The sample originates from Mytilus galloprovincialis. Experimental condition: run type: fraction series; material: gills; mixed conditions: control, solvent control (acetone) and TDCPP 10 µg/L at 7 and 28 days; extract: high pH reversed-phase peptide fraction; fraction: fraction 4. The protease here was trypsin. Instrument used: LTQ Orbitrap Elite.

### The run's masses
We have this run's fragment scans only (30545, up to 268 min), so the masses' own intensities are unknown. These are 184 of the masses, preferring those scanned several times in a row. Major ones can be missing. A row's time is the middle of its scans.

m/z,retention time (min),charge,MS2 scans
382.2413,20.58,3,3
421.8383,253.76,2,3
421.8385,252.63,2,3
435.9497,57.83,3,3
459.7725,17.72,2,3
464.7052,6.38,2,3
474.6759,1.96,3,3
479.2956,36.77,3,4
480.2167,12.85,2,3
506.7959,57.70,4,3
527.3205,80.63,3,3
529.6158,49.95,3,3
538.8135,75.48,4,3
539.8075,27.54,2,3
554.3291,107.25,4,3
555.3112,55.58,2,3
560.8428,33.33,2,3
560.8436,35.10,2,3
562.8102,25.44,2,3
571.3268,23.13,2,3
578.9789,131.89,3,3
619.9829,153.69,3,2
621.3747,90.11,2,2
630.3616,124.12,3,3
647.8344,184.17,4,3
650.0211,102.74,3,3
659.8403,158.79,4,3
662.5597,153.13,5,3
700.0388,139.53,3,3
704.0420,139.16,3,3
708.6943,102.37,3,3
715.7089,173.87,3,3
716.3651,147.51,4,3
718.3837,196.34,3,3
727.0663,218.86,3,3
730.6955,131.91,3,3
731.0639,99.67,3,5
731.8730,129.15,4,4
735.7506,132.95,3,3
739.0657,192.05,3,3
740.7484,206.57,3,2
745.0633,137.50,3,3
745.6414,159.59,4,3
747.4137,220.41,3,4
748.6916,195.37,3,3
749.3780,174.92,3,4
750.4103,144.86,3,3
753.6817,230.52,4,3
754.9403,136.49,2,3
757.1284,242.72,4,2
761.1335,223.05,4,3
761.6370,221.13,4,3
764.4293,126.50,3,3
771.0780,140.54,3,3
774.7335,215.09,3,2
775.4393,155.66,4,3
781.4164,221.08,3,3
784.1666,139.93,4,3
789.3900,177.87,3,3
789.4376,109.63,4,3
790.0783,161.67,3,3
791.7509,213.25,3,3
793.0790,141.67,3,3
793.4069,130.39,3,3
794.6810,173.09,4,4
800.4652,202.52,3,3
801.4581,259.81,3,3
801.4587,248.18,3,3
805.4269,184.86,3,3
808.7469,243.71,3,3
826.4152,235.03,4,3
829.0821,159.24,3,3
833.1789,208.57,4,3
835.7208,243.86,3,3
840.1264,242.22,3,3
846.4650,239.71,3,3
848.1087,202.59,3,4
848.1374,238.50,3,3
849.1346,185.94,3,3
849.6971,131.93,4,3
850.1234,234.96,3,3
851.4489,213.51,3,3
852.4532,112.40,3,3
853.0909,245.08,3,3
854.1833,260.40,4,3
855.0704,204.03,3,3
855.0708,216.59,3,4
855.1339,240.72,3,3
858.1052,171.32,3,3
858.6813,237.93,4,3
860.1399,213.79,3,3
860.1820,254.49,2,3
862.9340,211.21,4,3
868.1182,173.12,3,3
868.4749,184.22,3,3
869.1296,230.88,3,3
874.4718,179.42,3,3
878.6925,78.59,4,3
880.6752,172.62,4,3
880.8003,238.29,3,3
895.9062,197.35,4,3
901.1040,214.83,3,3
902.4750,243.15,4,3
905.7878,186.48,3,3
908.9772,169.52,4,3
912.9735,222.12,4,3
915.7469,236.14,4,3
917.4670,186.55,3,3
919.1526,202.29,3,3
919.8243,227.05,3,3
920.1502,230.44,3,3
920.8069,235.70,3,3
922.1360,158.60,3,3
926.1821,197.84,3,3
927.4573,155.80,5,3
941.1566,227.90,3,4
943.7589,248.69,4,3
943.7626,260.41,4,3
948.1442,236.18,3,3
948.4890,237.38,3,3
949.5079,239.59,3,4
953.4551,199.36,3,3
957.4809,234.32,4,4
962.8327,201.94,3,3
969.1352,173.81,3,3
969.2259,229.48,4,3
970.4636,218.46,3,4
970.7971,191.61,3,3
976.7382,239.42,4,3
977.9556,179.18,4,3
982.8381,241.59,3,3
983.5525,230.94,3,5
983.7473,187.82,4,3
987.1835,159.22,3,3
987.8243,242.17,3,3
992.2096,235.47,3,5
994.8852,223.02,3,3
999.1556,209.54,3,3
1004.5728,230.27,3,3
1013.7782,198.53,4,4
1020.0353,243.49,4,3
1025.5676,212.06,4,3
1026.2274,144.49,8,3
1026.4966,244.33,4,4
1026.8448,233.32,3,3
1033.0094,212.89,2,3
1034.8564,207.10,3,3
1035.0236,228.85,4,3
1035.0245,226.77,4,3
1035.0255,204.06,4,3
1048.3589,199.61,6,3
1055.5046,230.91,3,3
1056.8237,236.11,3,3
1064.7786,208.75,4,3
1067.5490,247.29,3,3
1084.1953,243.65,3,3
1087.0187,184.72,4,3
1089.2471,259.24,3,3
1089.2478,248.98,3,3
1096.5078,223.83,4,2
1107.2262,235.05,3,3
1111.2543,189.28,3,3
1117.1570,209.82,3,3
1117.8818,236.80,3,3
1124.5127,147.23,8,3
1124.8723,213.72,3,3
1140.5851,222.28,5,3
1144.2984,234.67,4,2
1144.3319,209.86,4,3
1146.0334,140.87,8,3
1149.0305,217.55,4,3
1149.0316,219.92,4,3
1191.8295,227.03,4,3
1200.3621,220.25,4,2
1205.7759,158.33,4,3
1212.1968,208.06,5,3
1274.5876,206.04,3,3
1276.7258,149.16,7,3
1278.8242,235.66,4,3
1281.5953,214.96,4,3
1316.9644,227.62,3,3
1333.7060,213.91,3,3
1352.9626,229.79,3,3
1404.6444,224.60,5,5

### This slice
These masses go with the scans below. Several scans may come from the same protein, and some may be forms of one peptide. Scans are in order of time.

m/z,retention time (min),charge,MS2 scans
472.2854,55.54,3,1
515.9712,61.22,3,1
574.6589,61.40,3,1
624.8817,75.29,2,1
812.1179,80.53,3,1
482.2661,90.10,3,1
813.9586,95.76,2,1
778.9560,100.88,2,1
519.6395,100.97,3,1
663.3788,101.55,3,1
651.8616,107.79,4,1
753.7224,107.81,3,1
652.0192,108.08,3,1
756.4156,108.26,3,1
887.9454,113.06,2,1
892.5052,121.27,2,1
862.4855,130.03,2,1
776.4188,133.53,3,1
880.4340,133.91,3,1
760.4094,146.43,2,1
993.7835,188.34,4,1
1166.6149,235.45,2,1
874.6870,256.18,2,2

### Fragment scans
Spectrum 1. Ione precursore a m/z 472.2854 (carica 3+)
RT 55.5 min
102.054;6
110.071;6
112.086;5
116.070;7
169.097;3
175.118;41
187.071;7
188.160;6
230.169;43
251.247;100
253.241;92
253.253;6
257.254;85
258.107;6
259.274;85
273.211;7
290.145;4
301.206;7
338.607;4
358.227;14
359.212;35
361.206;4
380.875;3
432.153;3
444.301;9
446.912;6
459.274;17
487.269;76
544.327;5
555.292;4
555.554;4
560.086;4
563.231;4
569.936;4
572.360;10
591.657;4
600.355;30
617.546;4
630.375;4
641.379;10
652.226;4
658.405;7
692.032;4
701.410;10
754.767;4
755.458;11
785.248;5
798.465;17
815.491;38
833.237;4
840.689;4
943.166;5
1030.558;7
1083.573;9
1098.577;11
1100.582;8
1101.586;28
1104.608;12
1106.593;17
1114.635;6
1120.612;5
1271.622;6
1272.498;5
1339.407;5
Identified fragments:
175.118  y1 +R
290.145  y2 +D
815.491  y5 +PAK[TMT6plex]
1114.635  y8 +GEI
301.206  b1 +[TMT6plex]-A
358.227  b2 +G
487.269  b3 +E
600.355  b4 +I
630.375  y3-NH3
701.410  y4-NH3
798.465  y5-NH3
273.211  a1
459.274  a3
572.360  a4
544.327  internal-AK[TMT6plex]D
641.379  internal-PAK[TMT6plex]D
102.054  imm. E
112.086  imm. R-NH3
230.169  whole tag
Peptide call: [TMT6plex]-AGEIPAK[TMT6plex]DR
Probability correct: 99%
From: NADH dehydrogenase [ubiquinone] 1 beta subcomplex subunit 4 (MGAL_10B013006, A0A8B6D1E5)

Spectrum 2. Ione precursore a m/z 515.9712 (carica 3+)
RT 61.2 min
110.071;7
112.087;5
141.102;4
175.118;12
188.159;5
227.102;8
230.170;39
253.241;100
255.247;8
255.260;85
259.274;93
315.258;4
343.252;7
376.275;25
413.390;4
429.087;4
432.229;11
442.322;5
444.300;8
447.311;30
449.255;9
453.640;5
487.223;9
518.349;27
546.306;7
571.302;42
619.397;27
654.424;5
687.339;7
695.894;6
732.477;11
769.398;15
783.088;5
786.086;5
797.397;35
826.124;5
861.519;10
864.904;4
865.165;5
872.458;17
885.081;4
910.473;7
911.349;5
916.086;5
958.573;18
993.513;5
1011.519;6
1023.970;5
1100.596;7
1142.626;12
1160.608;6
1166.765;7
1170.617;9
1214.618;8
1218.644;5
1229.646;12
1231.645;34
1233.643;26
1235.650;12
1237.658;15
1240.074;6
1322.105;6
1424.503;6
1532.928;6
Identified fragments:
376.275  y1 +K[TMT6plex]
447.311  y2 +A
518.349  y3 +A
619.397  y4 +T
732.477  y5 +L
861.519  y6 +E
958.573  y7 +P
432.229  b2 +[TMT6plex]-SD
1170.617  b9
571.302  b3-NH3
797.397  b5-NH3
910.473  b6-NH3
1011.519  b7-NH3
1142.626  a9
112.087  imm. R-NH3
230.170  whole tag
Peptide call: [TMT6plex]-SDRPELTAAK[TMT6plex]
Probability correct: 99%
From: Electron transfer flavoprotein subunit alpha (MGAL_10B018844, A0A8B6GN87)

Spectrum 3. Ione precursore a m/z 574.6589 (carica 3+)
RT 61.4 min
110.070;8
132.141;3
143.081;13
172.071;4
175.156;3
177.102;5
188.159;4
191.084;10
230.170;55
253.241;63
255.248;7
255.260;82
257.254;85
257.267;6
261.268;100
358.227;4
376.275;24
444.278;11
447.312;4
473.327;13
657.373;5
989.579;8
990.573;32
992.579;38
Identified fragments: -
Peptide call: unknown

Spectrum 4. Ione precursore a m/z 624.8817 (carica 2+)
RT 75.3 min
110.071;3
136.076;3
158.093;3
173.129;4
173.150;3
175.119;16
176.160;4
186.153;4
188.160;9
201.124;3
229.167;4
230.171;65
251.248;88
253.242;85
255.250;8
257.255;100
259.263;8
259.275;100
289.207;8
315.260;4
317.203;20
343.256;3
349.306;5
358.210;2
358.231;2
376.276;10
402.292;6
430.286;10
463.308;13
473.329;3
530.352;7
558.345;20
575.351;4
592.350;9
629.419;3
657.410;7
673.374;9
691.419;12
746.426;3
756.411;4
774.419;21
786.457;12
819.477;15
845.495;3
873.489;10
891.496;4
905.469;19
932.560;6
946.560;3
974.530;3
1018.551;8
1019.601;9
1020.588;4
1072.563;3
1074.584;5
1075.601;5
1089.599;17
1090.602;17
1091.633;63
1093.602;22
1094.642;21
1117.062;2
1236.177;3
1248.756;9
Identified fragments:
376.276  y1 +K[TMT6plex]
463.308  y2 +S
592.350  y3 +E
691.419  y4 +V
819.477  y5 +Q
932.560  y6 +I
317.203  b1 +[TMT6plex]-S
430.286  b2 +I
558.345  b3 +Q
657.410  b4 +V
786.457  b5 +E
873.489  b6 +S
289.207  a1
402.292  a2
530.352  a3
629.419  a4
845.495  a6
1248.756  prec
230.171  whole tag
Peptide call: [TMT6plex]-SIQVESK[TMT6plex]
Probability correct: 90%
From: B box-type domain-containing protein (MGAL_10B065804, A0A8B6GRQ3)

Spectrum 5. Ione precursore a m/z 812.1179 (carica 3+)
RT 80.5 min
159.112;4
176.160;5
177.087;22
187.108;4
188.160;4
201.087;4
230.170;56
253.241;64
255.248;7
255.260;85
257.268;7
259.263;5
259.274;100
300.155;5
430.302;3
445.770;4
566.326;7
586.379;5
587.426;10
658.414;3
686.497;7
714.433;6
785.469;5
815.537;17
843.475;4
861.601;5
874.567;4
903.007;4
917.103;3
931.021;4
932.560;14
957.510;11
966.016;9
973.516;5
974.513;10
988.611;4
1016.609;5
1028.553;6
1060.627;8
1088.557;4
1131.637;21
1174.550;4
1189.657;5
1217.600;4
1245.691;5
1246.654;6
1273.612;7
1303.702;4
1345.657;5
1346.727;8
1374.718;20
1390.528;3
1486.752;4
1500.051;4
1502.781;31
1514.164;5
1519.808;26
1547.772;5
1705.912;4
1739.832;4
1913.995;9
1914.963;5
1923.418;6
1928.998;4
Identified fragments:
177.087  y2 +SA
932.560  y7
1060.627  y8 +Q
1189.657  y9 +E
1303.702  y10 +N
587.426  b1 +[TMT6plex]-K[TMT6plex]
686.497  b2 +V
815.537  b3 +E
1016.609  b5 +SN
1131.637  b6 +D
566.326  b6(2+)
1245.691  b7 +N
1374.718  b8 +E
1502.781  b9 +Q
988.611  a5
1346.727  a8
300.155  internal-VEA
586.379  internal-K[TMT6plex]VE
714.433  internal-EQK[TMT6plex]V
230.170  whole tag
Peptide call: [TMT6plex]-K[TMT6plex]VESNDNEQK[TMT6plex]VEAVSA
Probability correct: 99%
From: Uncharacterized protein (AM593_01299, A0A3L5TT32)

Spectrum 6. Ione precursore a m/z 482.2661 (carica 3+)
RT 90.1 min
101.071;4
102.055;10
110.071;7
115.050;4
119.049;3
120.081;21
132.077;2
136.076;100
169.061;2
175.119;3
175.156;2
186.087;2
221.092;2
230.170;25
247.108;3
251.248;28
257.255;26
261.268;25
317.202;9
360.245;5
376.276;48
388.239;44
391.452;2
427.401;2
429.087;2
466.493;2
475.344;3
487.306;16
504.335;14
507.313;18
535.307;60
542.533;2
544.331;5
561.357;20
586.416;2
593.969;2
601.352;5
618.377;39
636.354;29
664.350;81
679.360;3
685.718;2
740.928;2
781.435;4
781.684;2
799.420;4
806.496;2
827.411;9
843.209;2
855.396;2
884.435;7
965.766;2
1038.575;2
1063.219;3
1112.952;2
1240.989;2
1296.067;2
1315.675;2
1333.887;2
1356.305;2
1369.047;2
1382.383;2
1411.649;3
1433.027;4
Identified fragments:
376.276  y1 +K[TMT6plex]
504.335  y2 +Q
561.357  y3 +G
618.377  y4 +G
781.435  y5 +Y
317.202  b1 +[TMT6plex]-S
388.239  b2 +A
535.307  b3 +F
664.350  b4 +E
827.411  b5 +Y
884.435  b6 +G
487.306  y2-NH3
544.331  y3-NH3
601.352  y4-NH3
360.245  a2
507.313  a3
636.354  a4
799.420  a5
115.050  internal-GG
186.087  internal-GQ
221.092  internal-YG
101.071  imm. Q
102.055  imm. E
120.081  imm. F
136.076  imm. Y
230.170  whole tag
Peptide call: [TMT6plex]-SAFEYGGQK[TMT6plex]
Probability correct: 99%
From: Multifunctional fusion protein (MGAL_10B087432, A0A8B6HF71)

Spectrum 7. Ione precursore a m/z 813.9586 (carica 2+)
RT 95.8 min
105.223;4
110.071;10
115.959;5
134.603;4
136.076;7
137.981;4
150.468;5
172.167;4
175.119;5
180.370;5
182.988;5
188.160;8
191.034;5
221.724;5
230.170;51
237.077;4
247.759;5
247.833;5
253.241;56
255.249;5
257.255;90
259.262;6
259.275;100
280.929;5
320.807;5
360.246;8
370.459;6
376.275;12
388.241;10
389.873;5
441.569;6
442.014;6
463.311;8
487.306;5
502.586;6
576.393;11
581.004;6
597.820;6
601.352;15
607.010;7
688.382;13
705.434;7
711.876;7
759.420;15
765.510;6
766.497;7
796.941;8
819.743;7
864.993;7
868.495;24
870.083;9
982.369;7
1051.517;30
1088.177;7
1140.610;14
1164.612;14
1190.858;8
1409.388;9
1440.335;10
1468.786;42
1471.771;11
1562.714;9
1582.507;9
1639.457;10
Identified fragments:
376.275  y1 +K[TMT6plex]
463.311  y2 +S
576.393  y3 +I
705.434  y4 +E
868.495  y5 +Y
1140.610  y8 +NSA
388.241  b2 +[TMT6plex]-GT
487.306  b3 +V
601.352  b4 +N
688.382  b5 +S
759.420  b6 +A
1051.517  b8 +YE
1164.612  b9 +I
360.246  a2
136.076  imm. Y
230.170  whole tag
Peptide call: [TMT6plex]-GTVNSAYEISK[TMT6plex]
Probability correct: 99%
From: Chitinase (MGAL_10B015643, A0A8B6E0L1)

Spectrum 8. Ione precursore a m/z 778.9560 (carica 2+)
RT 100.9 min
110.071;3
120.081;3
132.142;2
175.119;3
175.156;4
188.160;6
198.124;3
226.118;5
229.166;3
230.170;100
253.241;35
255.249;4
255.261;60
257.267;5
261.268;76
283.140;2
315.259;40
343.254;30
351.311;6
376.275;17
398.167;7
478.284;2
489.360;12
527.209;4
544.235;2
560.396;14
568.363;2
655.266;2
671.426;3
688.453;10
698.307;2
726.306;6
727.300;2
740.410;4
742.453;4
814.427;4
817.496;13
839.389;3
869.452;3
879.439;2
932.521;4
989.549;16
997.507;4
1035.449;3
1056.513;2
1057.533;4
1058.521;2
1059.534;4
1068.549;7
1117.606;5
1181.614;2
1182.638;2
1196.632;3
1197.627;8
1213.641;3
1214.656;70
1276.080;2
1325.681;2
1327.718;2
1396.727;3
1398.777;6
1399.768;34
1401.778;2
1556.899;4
Identified fragments:
376.275  y1 +K[TMT6plex]
489.360  y2 +L
560.396  y3 +A
688.453  y4 +Q
817.496  y5 +E
932.521  y6 +D
989.549  y7 +G
1117.606  y8 +Q
1214.656  y9 +P
343.254  b1 +[TMT6plex]-I
568.363  b3 +PQ
740.410  b5 +GD
869.452  b6 +E
997.507  b7 +Q
1068.549  b8 +A
671.426  y4-NH3
1196.632  y9-H2O
1197.627  y9-NH3
315.259  a1
1556.899  prec
283.140  internal-PQG
398.167  internal-PQGD
527.209  internal-PQGDE
655.266  internal-PQGDEQ
230.170  whole tag
Peptide call: [TMT6plex]-IPQGDEQALK[TMT6plex]
Probability correct: 99%
From: Cathepsin L (MGAL_10B014472, A0A8B6EK66)

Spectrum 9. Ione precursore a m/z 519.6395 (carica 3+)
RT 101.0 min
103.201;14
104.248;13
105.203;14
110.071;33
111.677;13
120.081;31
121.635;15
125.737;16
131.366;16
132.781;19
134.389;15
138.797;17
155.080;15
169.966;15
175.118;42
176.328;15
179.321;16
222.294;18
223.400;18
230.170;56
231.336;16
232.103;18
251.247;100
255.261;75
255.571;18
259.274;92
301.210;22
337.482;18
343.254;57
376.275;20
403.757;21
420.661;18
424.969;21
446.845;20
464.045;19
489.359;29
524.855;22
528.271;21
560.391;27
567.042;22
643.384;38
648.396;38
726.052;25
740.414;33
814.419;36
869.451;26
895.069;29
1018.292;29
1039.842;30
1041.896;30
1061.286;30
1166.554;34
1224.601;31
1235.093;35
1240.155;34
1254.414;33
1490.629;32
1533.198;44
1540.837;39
Same neutral mass as scan 8, in a different charge state and at about the same time. The peaks in common include scan 8's b1, b5, b6, y1, y2 and y3.
Identified fragments:
376.275  y1 +K[TMT6plex]
489.359  y2 +L
560.391  y3 +A
343.254  b1 +[TMT6plex]-I
740.414  b5
869.451  b6 +E
230.170  whole tag
Peptide call: [TMT6plex]-IPQGDEQALK[TMT6plex]
Probability correct: 90%
From: Cathepsin L (MGAL_10B014472, A0A8B6EK66)

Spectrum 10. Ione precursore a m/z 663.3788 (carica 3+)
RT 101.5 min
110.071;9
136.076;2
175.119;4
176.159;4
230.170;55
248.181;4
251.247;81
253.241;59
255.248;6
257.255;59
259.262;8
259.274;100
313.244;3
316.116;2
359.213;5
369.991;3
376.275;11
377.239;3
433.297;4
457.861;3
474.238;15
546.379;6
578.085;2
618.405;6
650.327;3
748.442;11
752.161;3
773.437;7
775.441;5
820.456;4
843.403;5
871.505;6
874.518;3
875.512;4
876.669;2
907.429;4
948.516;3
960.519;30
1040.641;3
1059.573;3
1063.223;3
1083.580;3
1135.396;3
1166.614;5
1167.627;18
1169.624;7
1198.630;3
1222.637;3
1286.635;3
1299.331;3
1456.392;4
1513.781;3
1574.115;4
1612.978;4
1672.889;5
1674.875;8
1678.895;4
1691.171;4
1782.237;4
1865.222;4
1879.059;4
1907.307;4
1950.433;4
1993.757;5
Identified fragments: -
Peptide call: no peptide assigned

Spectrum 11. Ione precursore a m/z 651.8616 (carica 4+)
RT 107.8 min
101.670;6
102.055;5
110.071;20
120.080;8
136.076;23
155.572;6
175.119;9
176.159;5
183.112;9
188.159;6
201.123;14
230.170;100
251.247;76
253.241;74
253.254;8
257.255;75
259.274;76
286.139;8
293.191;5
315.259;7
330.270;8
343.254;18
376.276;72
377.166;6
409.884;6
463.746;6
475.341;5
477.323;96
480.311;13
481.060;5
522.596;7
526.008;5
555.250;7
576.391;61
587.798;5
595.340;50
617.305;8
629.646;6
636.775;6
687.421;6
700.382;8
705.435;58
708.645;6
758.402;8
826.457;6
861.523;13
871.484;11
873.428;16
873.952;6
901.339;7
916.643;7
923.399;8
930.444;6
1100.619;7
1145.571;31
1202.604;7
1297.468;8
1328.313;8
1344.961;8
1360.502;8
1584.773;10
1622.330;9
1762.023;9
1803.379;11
Identified fragments:
376.276  y1 +K[TMT6plex]
477.323  y2 +T
576.391  y3 +V
705.435  y4 +E
861.523  y6 +GV
343.254  b1 +[TMT6plex]-L
480.311  b2 +H
595.340  b3 +D
758.402  b4 +Y
873.428  b5 +D
930.444  b6 +G
687.421  y4-H2O
315.259  a1
286.139  internal-LDG
102.055  imm. E
110.071  imm. H
136.076  imm. Y
230.170  whole tag
Peptide call: [TMT6plex]-LHDYDGNNK[TMT6plex]LDGVEVTK[TMT6plex]
Probability correct: 99%
From: Multiple coagulation factor deficiency protein 2 (MGAL_10B026865, A0A8B6D0Z0)

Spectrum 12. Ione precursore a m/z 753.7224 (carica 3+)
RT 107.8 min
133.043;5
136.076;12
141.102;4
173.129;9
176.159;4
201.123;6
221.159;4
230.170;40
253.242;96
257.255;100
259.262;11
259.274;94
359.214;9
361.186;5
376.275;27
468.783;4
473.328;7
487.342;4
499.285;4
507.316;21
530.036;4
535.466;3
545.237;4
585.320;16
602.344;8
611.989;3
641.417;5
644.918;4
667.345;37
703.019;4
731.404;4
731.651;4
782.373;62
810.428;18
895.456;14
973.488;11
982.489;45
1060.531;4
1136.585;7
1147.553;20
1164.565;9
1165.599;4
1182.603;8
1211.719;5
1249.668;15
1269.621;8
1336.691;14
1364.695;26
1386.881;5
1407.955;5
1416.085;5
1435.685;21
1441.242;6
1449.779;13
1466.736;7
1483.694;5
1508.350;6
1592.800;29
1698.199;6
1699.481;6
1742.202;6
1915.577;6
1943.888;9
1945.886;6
Identified fragments:
376.275  y1 +K[TMT6plex]
507.316  y2 +M
667.345  y3 +C[Carbamidomethyl]
782.373  y4 +D
895.456  y5 +I
982.489  y6 +S
1182.603  y8 +SL
1269.621  y9 +S
359.214  b1 +[TMT6plex]-E
602.344  b3 +SR
1364.695  b11
1592.800  b13 +ID
585.320  b3-NH3
810.428  b6-NH3
973.488  b7-NH3
1060.531  b8-NH3
1147.553  b9-NH3
173.129  internal-SL-CO
201.123  internal-SL
133.043  imm. C(cam)
136.076  imm. Y
230.170  whole tag
Peptide call: [TMT6plex]-ESRPAGYSSLSIDC[Carbamidomethyl]MK[TMT6plex]
Probability correct: 99%
From: WSC domain-containing protein (MGAL_10B035930, A0A8B6FL04)

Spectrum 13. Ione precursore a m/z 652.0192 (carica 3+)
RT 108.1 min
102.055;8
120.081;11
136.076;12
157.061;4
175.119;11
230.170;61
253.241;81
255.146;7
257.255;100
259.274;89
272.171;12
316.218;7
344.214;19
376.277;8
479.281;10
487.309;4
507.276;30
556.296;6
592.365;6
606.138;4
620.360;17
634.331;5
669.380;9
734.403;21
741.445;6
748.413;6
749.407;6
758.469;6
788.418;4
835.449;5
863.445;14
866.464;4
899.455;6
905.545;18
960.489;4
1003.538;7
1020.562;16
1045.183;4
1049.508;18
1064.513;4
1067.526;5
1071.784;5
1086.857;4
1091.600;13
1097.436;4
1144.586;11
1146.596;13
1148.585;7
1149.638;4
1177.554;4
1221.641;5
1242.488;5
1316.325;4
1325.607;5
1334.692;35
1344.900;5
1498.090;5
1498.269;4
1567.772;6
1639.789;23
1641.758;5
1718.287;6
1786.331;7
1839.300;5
Identified fragments:
175.119  y1 +R
272.171  y2 +P
758.469  y4 +EK[TMT6plex]
905.545  y5 +F
1020.562  y6 +D
1091.600  y7 +A
1334.692  y9 +NE
344.214  b1 +[TMT6plex]-N
507.276  b2 +Y
620.360  b3 +I
734.403  b4 +N
863.445  b5 +E
1049.508  b7 +AD
1325.607  b9 +FE
255.146  y2-NH3
741.445  y4-NH3
1003.538  y6-NH3
316.218  a1
479.281  a2
592.365  a3
835.449  a5
749.407  internal-DFEK[TMT6plex]
102.055  imm. E
120.081  imm. F
136.076  imm. Y
230.170  whole tag
Peptide call: [TMT6plex]-NYINEADFEK[TMT6plex]PR
Probability correct: 99%
From: Alpha/beta hydrolase fold-3 domain-containing protein (MGAL_10B028443, A0A8B6FEK5)

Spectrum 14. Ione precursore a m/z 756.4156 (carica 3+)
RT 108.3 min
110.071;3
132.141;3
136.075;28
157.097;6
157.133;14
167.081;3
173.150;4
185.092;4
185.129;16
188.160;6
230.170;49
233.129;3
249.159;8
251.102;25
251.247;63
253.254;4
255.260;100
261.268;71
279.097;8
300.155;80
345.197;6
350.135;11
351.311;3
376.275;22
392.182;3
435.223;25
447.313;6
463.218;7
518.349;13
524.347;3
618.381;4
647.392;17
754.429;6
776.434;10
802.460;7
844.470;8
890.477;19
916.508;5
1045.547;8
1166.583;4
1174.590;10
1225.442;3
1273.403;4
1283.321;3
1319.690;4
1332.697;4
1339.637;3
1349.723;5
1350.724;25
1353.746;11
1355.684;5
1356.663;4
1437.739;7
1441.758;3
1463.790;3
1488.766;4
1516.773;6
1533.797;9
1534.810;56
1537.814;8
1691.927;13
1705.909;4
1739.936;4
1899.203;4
Identified fragments:
376.275  y1 +K[TMT6plex]
447.313  y2 +A
518.349  y3 +A
647.392  y4 +E
776.434  y5 +E
890.477  y6 +N
754.429  y9(2+) +PYK[TMT6plex]
1691.927  y11 +PS
185.129  b2 +LA
300.155  b3 +D
463.218  b4 +Y
157.133  a2
435.223  a4
350.135  internal-ADY
392.182  internal-DYI
618.381  internal-PYK[TMT6plex]
802.460  internal-PSPYK[TMT6plex]
916.508  internal-PSPYK[TMT6plex]N
136.075  imm. Y
230.170  whole tag
Peptide call: LADYIPSPYK[TMT6plex]NEEAAK[TMT6plex]
Probability correct: 99%
From: Cytochrome c domain-containing protein (MGAL_10B032377, A0A8B6FTB7)

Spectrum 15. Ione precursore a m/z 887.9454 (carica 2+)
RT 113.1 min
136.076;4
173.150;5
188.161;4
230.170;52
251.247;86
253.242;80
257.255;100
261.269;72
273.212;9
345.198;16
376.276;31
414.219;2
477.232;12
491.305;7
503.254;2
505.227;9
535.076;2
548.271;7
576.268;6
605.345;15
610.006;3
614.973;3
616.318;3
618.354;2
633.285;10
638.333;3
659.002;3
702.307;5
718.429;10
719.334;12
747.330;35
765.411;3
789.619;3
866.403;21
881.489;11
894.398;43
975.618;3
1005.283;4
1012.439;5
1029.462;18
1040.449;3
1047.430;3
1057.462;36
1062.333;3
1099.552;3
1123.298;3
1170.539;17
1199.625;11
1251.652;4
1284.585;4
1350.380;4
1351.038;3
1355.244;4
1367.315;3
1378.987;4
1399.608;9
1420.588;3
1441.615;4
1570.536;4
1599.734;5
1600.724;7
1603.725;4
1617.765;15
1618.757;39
Identified fragments:
376.276  y1 +K[TMT6plex]
491.305  y2 +D
605.345  y3 +N
718.429  y4 +I
881.489  y5 +Y
1199.625  y8 +GNF
345.198  b1 +[TMT6plex]-D
505.227  b2 +C[Carbamidomethyl]
576.268  b3 +A
633.285  b4 +G
747.330  b5 +N
894.398  b6 +F
1057.462  b7 +Y
1170.539  b8 +I
1284.585  b9 +N
1399.608  b10 +D
477.232  a2
548.271  a3
719.334  a5
866.403  a6
1029.462  a7
136.076  imm. Y
230.170  whole tag
Peptide call: [TMT6plex]-DC[Carbamidomethyl]AGNFYINDK[TMT6plex]
Probability correct: 99%
From: Multifunctional fusion protein (MGAL_10B087432, A0A8B6HF71)

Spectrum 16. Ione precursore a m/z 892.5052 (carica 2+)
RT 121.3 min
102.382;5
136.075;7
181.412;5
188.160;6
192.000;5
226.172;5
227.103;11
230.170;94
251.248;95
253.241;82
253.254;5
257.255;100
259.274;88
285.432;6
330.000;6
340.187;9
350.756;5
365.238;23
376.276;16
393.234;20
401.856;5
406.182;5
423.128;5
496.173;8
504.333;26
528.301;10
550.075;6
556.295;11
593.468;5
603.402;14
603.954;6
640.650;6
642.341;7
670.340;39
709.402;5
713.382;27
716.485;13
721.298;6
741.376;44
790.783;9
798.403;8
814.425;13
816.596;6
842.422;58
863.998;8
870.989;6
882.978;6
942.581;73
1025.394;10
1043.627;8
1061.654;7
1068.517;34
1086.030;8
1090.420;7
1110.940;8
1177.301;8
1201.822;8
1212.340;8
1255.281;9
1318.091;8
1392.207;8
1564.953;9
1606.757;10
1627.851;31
Identified fragments:
376.276  y1 +K[TMT6plex]
504.333  y2 +Q
603.402  y3 +V
716.485  y4 +L
942.581  y6 +PE
1043.627  y7 +T
393.234  b1 +[TMT6plex]-Y
556.295  b2 +Y
670.340  b3 +N
741.376  b4 +A
842.422  b5 +T
1068.517  b7 +PE
365.238  a1
528.301  a2
642.341  a3
713.382  a4
814.425  a5
340.187  internal-PEL
136.075  imm. Y
230.170  whole tag
Peptide call: [TMT6plex]-YYNATPELVQK[TMT6plex]
Probability correct: 99%
From: Multifunctional fusion protein (MGAL_10B087432, A0A8B6HF71)

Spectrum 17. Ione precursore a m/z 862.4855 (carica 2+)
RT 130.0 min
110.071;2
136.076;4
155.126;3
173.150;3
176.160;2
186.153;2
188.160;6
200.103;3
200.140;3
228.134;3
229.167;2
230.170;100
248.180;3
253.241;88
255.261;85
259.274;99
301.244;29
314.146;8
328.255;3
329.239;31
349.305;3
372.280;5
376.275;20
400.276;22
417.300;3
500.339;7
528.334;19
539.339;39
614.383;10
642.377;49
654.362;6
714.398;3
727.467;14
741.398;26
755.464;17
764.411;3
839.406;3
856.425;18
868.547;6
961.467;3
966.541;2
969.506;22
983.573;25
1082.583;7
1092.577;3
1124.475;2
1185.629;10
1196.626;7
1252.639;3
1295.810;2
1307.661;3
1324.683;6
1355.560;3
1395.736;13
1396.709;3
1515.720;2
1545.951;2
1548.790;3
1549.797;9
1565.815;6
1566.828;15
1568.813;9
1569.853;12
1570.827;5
Identified fragments:
376.275  y1 +K[TMT6plex]
539.339  y2 +Y
654.362  y3 +D
741.398  y4 +S
856.425  y5 +D
969.506  y6 +L
1082.583  y7 +I
1196.626  y8 +N
1324.683  y9 +Q
1395.736  y10 +A
329.239  b1 +[TMT6plex]-V
400.276  b2 +A
528.334  b3 +Q
642.377  b4 +N
755.464  b5 +I
868.547  b6 +L
983.573  b7 +D
1185.629  b9 +SD
839.406  y5-NH3
1307.661  y9-NH3
966.541  b7-NH3
301.244  a1
372.280  a2
500.339  a3
614.383  a4
727.467  a5
200.103  internal-AQ
200.140  internal-NI-CO
228.134  internal-NI
314.146  internal-AQN
136.076  imm. Y
230.170  whole tag
Peptide call: [TMT6plex]-VAQNILDSDYK[TMT6plex]
Probability correct: 99%
From: ATP synthase subunit gamma (MGAL_10B036546, A0A8B6GU32)

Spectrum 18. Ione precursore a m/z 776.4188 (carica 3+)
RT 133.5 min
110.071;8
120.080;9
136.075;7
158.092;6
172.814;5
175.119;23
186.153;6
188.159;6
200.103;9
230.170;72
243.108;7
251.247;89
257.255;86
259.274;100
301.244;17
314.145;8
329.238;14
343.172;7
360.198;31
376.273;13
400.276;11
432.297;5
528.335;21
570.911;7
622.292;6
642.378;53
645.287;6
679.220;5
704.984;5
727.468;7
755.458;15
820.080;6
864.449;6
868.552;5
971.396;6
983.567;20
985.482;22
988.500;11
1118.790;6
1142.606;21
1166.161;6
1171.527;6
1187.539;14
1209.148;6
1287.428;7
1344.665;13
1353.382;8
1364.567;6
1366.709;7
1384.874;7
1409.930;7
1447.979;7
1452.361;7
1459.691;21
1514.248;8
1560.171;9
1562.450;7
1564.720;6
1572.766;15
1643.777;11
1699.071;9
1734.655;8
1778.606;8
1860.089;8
Against scan 17, the neutral mass is about 603.28 Da heavier. The peaks in common include scan 17's b1, b2, b3, b4, b5, b6 and b7. Moved by the same mass: scan 17's y2 to 1142.606 (y7 here), y4 to 1344.665 (y9 here), y5 to 1459.691 (y10 here), y6 to 1572.766 (y11 here).
Identified fragments:
175.119  y1 +R
360.198  y3 +NA
622.292  y5 +FD
1142.606  y7 +YK[TMT6plex]
1344.665  y9 +SD
1459.691  y10 +D
1572.766  y11 +L
329.238  b1 +[TMT6plex]-V
400.276  b2 +A
528.335  b3 +Q
642.378  b4 +N
755.458  b5 +I
868.552  b6 +L
983.567  b7 +D
158.092  y1-NH3
343.172  y3-NH3
301.244  a1
727.468  a5
314.145  internal-AQN
120.080  imm. F
136.075  imm. Y
230.170  whole tag
Peptide call: [TMT6plex]-VAQNILDSDYK[TMT6plex]FDNAR
Probability correct: 99%
From: ATP synthase subunit gamma (MGAL_10B036546, A0A8B6GU32)

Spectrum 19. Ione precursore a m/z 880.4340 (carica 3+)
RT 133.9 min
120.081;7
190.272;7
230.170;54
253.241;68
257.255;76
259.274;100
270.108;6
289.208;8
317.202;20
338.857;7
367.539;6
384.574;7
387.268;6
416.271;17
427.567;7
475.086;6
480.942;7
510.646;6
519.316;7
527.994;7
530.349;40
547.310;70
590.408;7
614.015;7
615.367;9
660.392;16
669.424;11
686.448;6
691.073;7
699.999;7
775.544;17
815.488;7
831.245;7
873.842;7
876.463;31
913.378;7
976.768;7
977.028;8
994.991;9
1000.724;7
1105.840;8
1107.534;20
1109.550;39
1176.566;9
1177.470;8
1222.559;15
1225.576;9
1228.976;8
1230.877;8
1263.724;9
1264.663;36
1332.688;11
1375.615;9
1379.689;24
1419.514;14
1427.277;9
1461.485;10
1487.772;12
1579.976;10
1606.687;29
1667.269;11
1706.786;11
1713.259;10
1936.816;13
Identified fragments:
530.349  y3 +PGK[TMT6plex]
686.448  y4 +R
815.488  y5 +E
1264.663  y9
1379.689  y10 +N[Deamidated]
1706.786  y13 +PDD
317.202  b1 +[TMT6plex]-S
416.271  b2 +V
547.310  b3 +M
660.392  b4 +I
876.463  b6 +TD
1375.615  b11
669.424  y4-NH3
1936.816  b16-NH3
289.208  a1
519.316  a3
270.108  internal-DGP
120.081  imm. F
230.170  whole tag
Peptide call: [TMT6plex]-SVMITDGPDDN[Deamidated]GNMFERPGK[TMT6plex]
Probability correct: 99%
From: Cytochrome c domain-containing protein (MGAL_10B032377, A0A8B6FTB7)

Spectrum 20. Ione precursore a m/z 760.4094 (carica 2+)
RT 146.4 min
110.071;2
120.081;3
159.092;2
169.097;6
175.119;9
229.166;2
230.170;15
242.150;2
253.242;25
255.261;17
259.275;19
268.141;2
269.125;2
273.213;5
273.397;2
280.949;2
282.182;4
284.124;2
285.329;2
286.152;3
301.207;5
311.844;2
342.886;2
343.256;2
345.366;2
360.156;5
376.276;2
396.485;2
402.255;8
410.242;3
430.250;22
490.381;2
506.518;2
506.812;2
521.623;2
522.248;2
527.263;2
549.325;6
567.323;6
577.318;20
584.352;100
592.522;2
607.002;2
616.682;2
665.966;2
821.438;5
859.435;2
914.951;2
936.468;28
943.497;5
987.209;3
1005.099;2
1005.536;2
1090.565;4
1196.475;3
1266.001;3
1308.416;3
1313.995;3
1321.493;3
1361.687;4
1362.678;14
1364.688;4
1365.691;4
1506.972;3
Identified fragments:
175.119  y1 +R
584.352  y5
943.497  y8 +PFD
1090.565  y9 +F
301.207  b1 +[TMT6plex]-A
430.250  b2 +E
577.318  b3 +F
821.438  b5 +PF
936.468  b6 +D
286.152  y2-NH3
567.323  y5-NH3
273.213  a1
402.255  a2
549.325  a3
169.097  internal-PA
242.150  internal-IQ
282.182  internal-PAI
284.124  internal-DPA
360.156  internal-PFD
410.242  internal-PAIQ
120.081  imm. F
230.170  whole tag
Peptide call: [TMT6plex]-AEFPFDPAIQR
Probability correct: 99%
From: NADH dehydrogenase [ubiquinone] 1 beta subcomplex subunit 4 (MGAL_10B013006, A0A8B6D1E5)

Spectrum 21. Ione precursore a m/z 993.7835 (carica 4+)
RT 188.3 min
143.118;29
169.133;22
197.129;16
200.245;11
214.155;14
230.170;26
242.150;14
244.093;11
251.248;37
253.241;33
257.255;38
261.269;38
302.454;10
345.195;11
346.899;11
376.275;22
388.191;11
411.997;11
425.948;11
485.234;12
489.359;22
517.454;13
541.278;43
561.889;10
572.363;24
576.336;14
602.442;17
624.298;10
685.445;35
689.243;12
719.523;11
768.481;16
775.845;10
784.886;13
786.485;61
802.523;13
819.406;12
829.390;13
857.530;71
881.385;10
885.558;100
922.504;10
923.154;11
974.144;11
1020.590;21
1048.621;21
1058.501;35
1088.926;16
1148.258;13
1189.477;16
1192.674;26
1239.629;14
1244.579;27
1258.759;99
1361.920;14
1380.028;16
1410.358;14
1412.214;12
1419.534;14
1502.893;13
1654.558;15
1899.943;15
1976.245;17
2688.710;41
Identified fragments:
376.275  y1 +K[TMT6plex]
489.359  y2 +L
602.442  y3 +L
802.523  y5 +EA
572.363  b3 +[TMT6plex]-IQT
685.445  b4 +I
786.485  b5 +T
857.530  b6 +A
1020.590  b7 +Y
1192.674  b9 +TA
768.481  b5-H2O
230.170  whole tag
Peptide call: [TMT6plex]-IQTITAYTAVNEPVLSYEDGC[Carbamidomethyl]EEK[TMT6plex]EALLK[TMT6plex]
Probability correct: 90%
From: Multifunctional fusion protein (MGAL_10B087432, A0A8B6HF71)

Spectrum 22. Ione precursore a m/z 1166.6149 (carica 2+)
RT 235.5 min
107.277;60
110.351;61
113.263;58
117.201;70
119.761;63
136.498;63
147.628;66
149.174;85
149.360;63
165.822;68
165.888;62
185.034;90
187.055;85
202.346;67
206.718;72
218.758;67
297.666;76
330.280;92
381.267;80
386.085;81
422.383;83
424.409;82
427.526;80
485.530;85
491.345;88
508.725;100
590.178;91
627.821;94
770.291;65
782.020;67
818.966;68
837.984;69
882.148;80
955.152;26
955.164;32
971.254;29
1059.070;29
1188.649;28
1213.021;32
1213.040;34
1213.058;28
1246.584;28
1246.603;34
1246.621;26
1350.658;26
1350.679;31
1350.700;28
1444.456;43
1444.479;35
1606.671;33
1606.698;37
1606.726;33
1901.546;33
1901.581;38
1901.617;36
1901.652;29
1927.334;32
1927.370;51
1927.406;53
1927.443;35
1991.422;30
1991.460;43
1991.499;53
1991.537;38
Identified fragments: -
Peptide call: not identified

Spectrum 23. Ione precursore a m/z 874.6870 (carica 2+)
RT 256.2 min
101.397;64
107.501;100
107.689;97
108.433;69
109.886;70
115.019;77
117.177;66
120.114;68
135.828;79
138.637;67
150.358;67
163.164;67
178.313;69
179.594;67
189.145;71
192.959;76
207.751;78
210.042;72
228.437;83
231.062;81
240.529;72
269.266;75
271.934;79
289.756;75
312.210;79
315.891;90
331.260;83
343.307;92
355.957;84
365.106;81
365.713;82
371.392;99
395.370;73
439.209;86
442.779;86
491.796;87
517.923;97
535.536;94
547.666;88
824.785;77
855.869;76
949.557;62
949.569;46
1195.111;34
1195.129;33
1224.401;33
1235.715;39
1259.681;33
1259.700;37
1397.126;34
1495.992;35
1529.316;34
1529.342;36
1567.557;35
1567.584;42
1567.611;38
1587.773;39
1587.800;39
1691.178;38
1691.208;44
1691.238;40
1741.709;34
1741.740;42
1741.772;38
Identified fragments: -
Peptide call: unknown

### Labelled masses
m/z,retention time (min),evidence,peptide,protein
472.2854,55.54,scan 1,[TMT6plex]-AGEIPAK[TMT6plex]DR,NADH dehydrogenase [ubiquinone] 1 beta subcomplex subunit 4 (A0A8B6D1E5)
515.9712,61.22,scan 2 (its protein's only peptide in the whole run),[TMT6plex]-SDRPELTAAK[TMT6plex],Electron transfer flavoprotein subunit alpha (A0A8B6GN87) (rests on one peptide)
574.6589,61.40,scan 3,unknown,-
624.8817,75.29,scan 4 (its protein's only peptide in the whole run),[TMT6plex]-SIQVESK[TMT6plex],B box-type domain-containing protein (A0A8B6GRQ3) (rests on one peptide)
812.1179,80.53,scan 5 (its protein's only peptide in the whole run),[TMT6plex]-K[TMT6plex]VESNDNEQK[TMT6plex]VEAVSA,Uncharacterized protein (A0A3L5TT32) (rests on one peptide)
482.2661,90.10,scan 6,[TMT6plex]-SAFEYGGQK[TMT6plex],Multifunctional fusion protein (A0A8B6HF71)
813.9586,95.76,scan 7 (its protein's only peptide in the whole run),[TMT6plex]-GTVNSAYEISK[TMT6plex],Chitinase (A0A8B6E0L1) (rests on one peptide)
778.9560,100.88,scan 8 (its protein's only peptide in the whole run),[TMT6plex]-IPQGDEQALK[TMT6plex],Cathepsin L (A0A8B6EK66) (rests on one peptide)
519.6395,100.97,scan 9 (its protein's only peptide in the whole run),[TMT6plex]-IPQGDEQALK[TMT6plex],Cathepsin L (A0A8B6EK66) (rests on one peptide)
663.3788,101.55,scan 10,unknown,-
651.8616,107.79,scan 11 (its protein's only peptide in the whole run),[TMT6plex]-LHDYDGNNK[TMT6plex]LDGVEVTK[TMT6plex],Multiple coagulation factor deficiency protein 2 (A0A8B6D0Z0) (rests on one peptide)
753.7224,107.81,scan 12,[TMT6plex]-ESRPAGYSSLSIDC[Carbamidomethyl]MK[TMT6plex],WSC domain-containing protein (A0A8B6FL04)
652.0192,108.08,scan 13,[TMT6plex]-NYINEADFEK[TMT6plex]PR,Alpha/beta hydrolase fold-3 domain-containing protein (A0A8B6FEK5)
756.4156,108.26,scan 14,LADYIPSPYK[TMT6plex]NEEAAK[TMT6plex],Cytochrome c domain-containing protein (A0A8B6FTB7)
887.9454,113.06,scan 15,[TMT6plex]-DC[Carbamidomethyl]AGNFYINDK[TMT6plex],Multifunctional fusion protein (A0A8B6HF71)
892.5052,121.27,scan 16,[TMT6plex]-YYNATPELVQK[TMT6plex],Multifunctional fusion protein (A0A8B6HF71)
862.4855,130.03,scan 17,[TMT6plex]-VAQNILDSDYK[TMT6plex],ATP synthase subunit gamma (A0A8B6GU32)
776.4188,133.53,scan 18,[TMT6plex]-VAQNILDSDYK[TMT6plex]FDNAR,ATP synthase subunit gamma (A0A8B6GU32)
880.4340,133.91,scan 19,[TMT6plex]-SVMITDGPDDN[Deamidated]GNMFERPGK[TMT6plex],Cytochrome c domain-containing protein (A0A8B6FTB7)
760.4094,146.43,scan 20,[TMT6plex]-AEFPFDPAIQR,NADH dehydrogenase [ubiquinone] 1 beta subcomplex subunit 4 (A0A8B6D1E5)
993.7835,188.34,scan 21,[TMT6plex]-IQTITAYTAVNEPVLSYEDGC[Carbamidomethyl]EEK[TMT6plex]EALLK[TMT6plex],Multifunctional fusion protein (A0A8B6HF71)
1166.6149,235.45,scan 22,unknown,-
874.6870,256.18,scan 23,unknown,-

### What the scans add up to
- Scans 1 and 20: 2 peptides of NADH dehydrogenase [ubiquinone] 1 beta subcomplex subunit 4 (MGAL_10B013006, A0A8B6D1E5). These scans cover residues 50-60 and 110-118 of its 124 residues.
- Scans 6, 15, 16 and 21: 4 peptides of Multifunctional fusion protein (MGAL_10B087432, A0A8B6HF71). These scans cover residues 30-58, 100-110, 347-355 and 506-516 of its 557 residues.
- Scans 14 and 19: 2 peptides of Cytochrome c domain-containing protein (MGAL_10B032377, A0A8B6FTB7). These scans cover residues 131-166 of its 345 residues.
- Scans 17 and 18: 2 peptides of ATP synthase subunit gamma (MGAL_10B036546, A0A8B6GU32). These scans cover residues 161-176 of its 289 residues.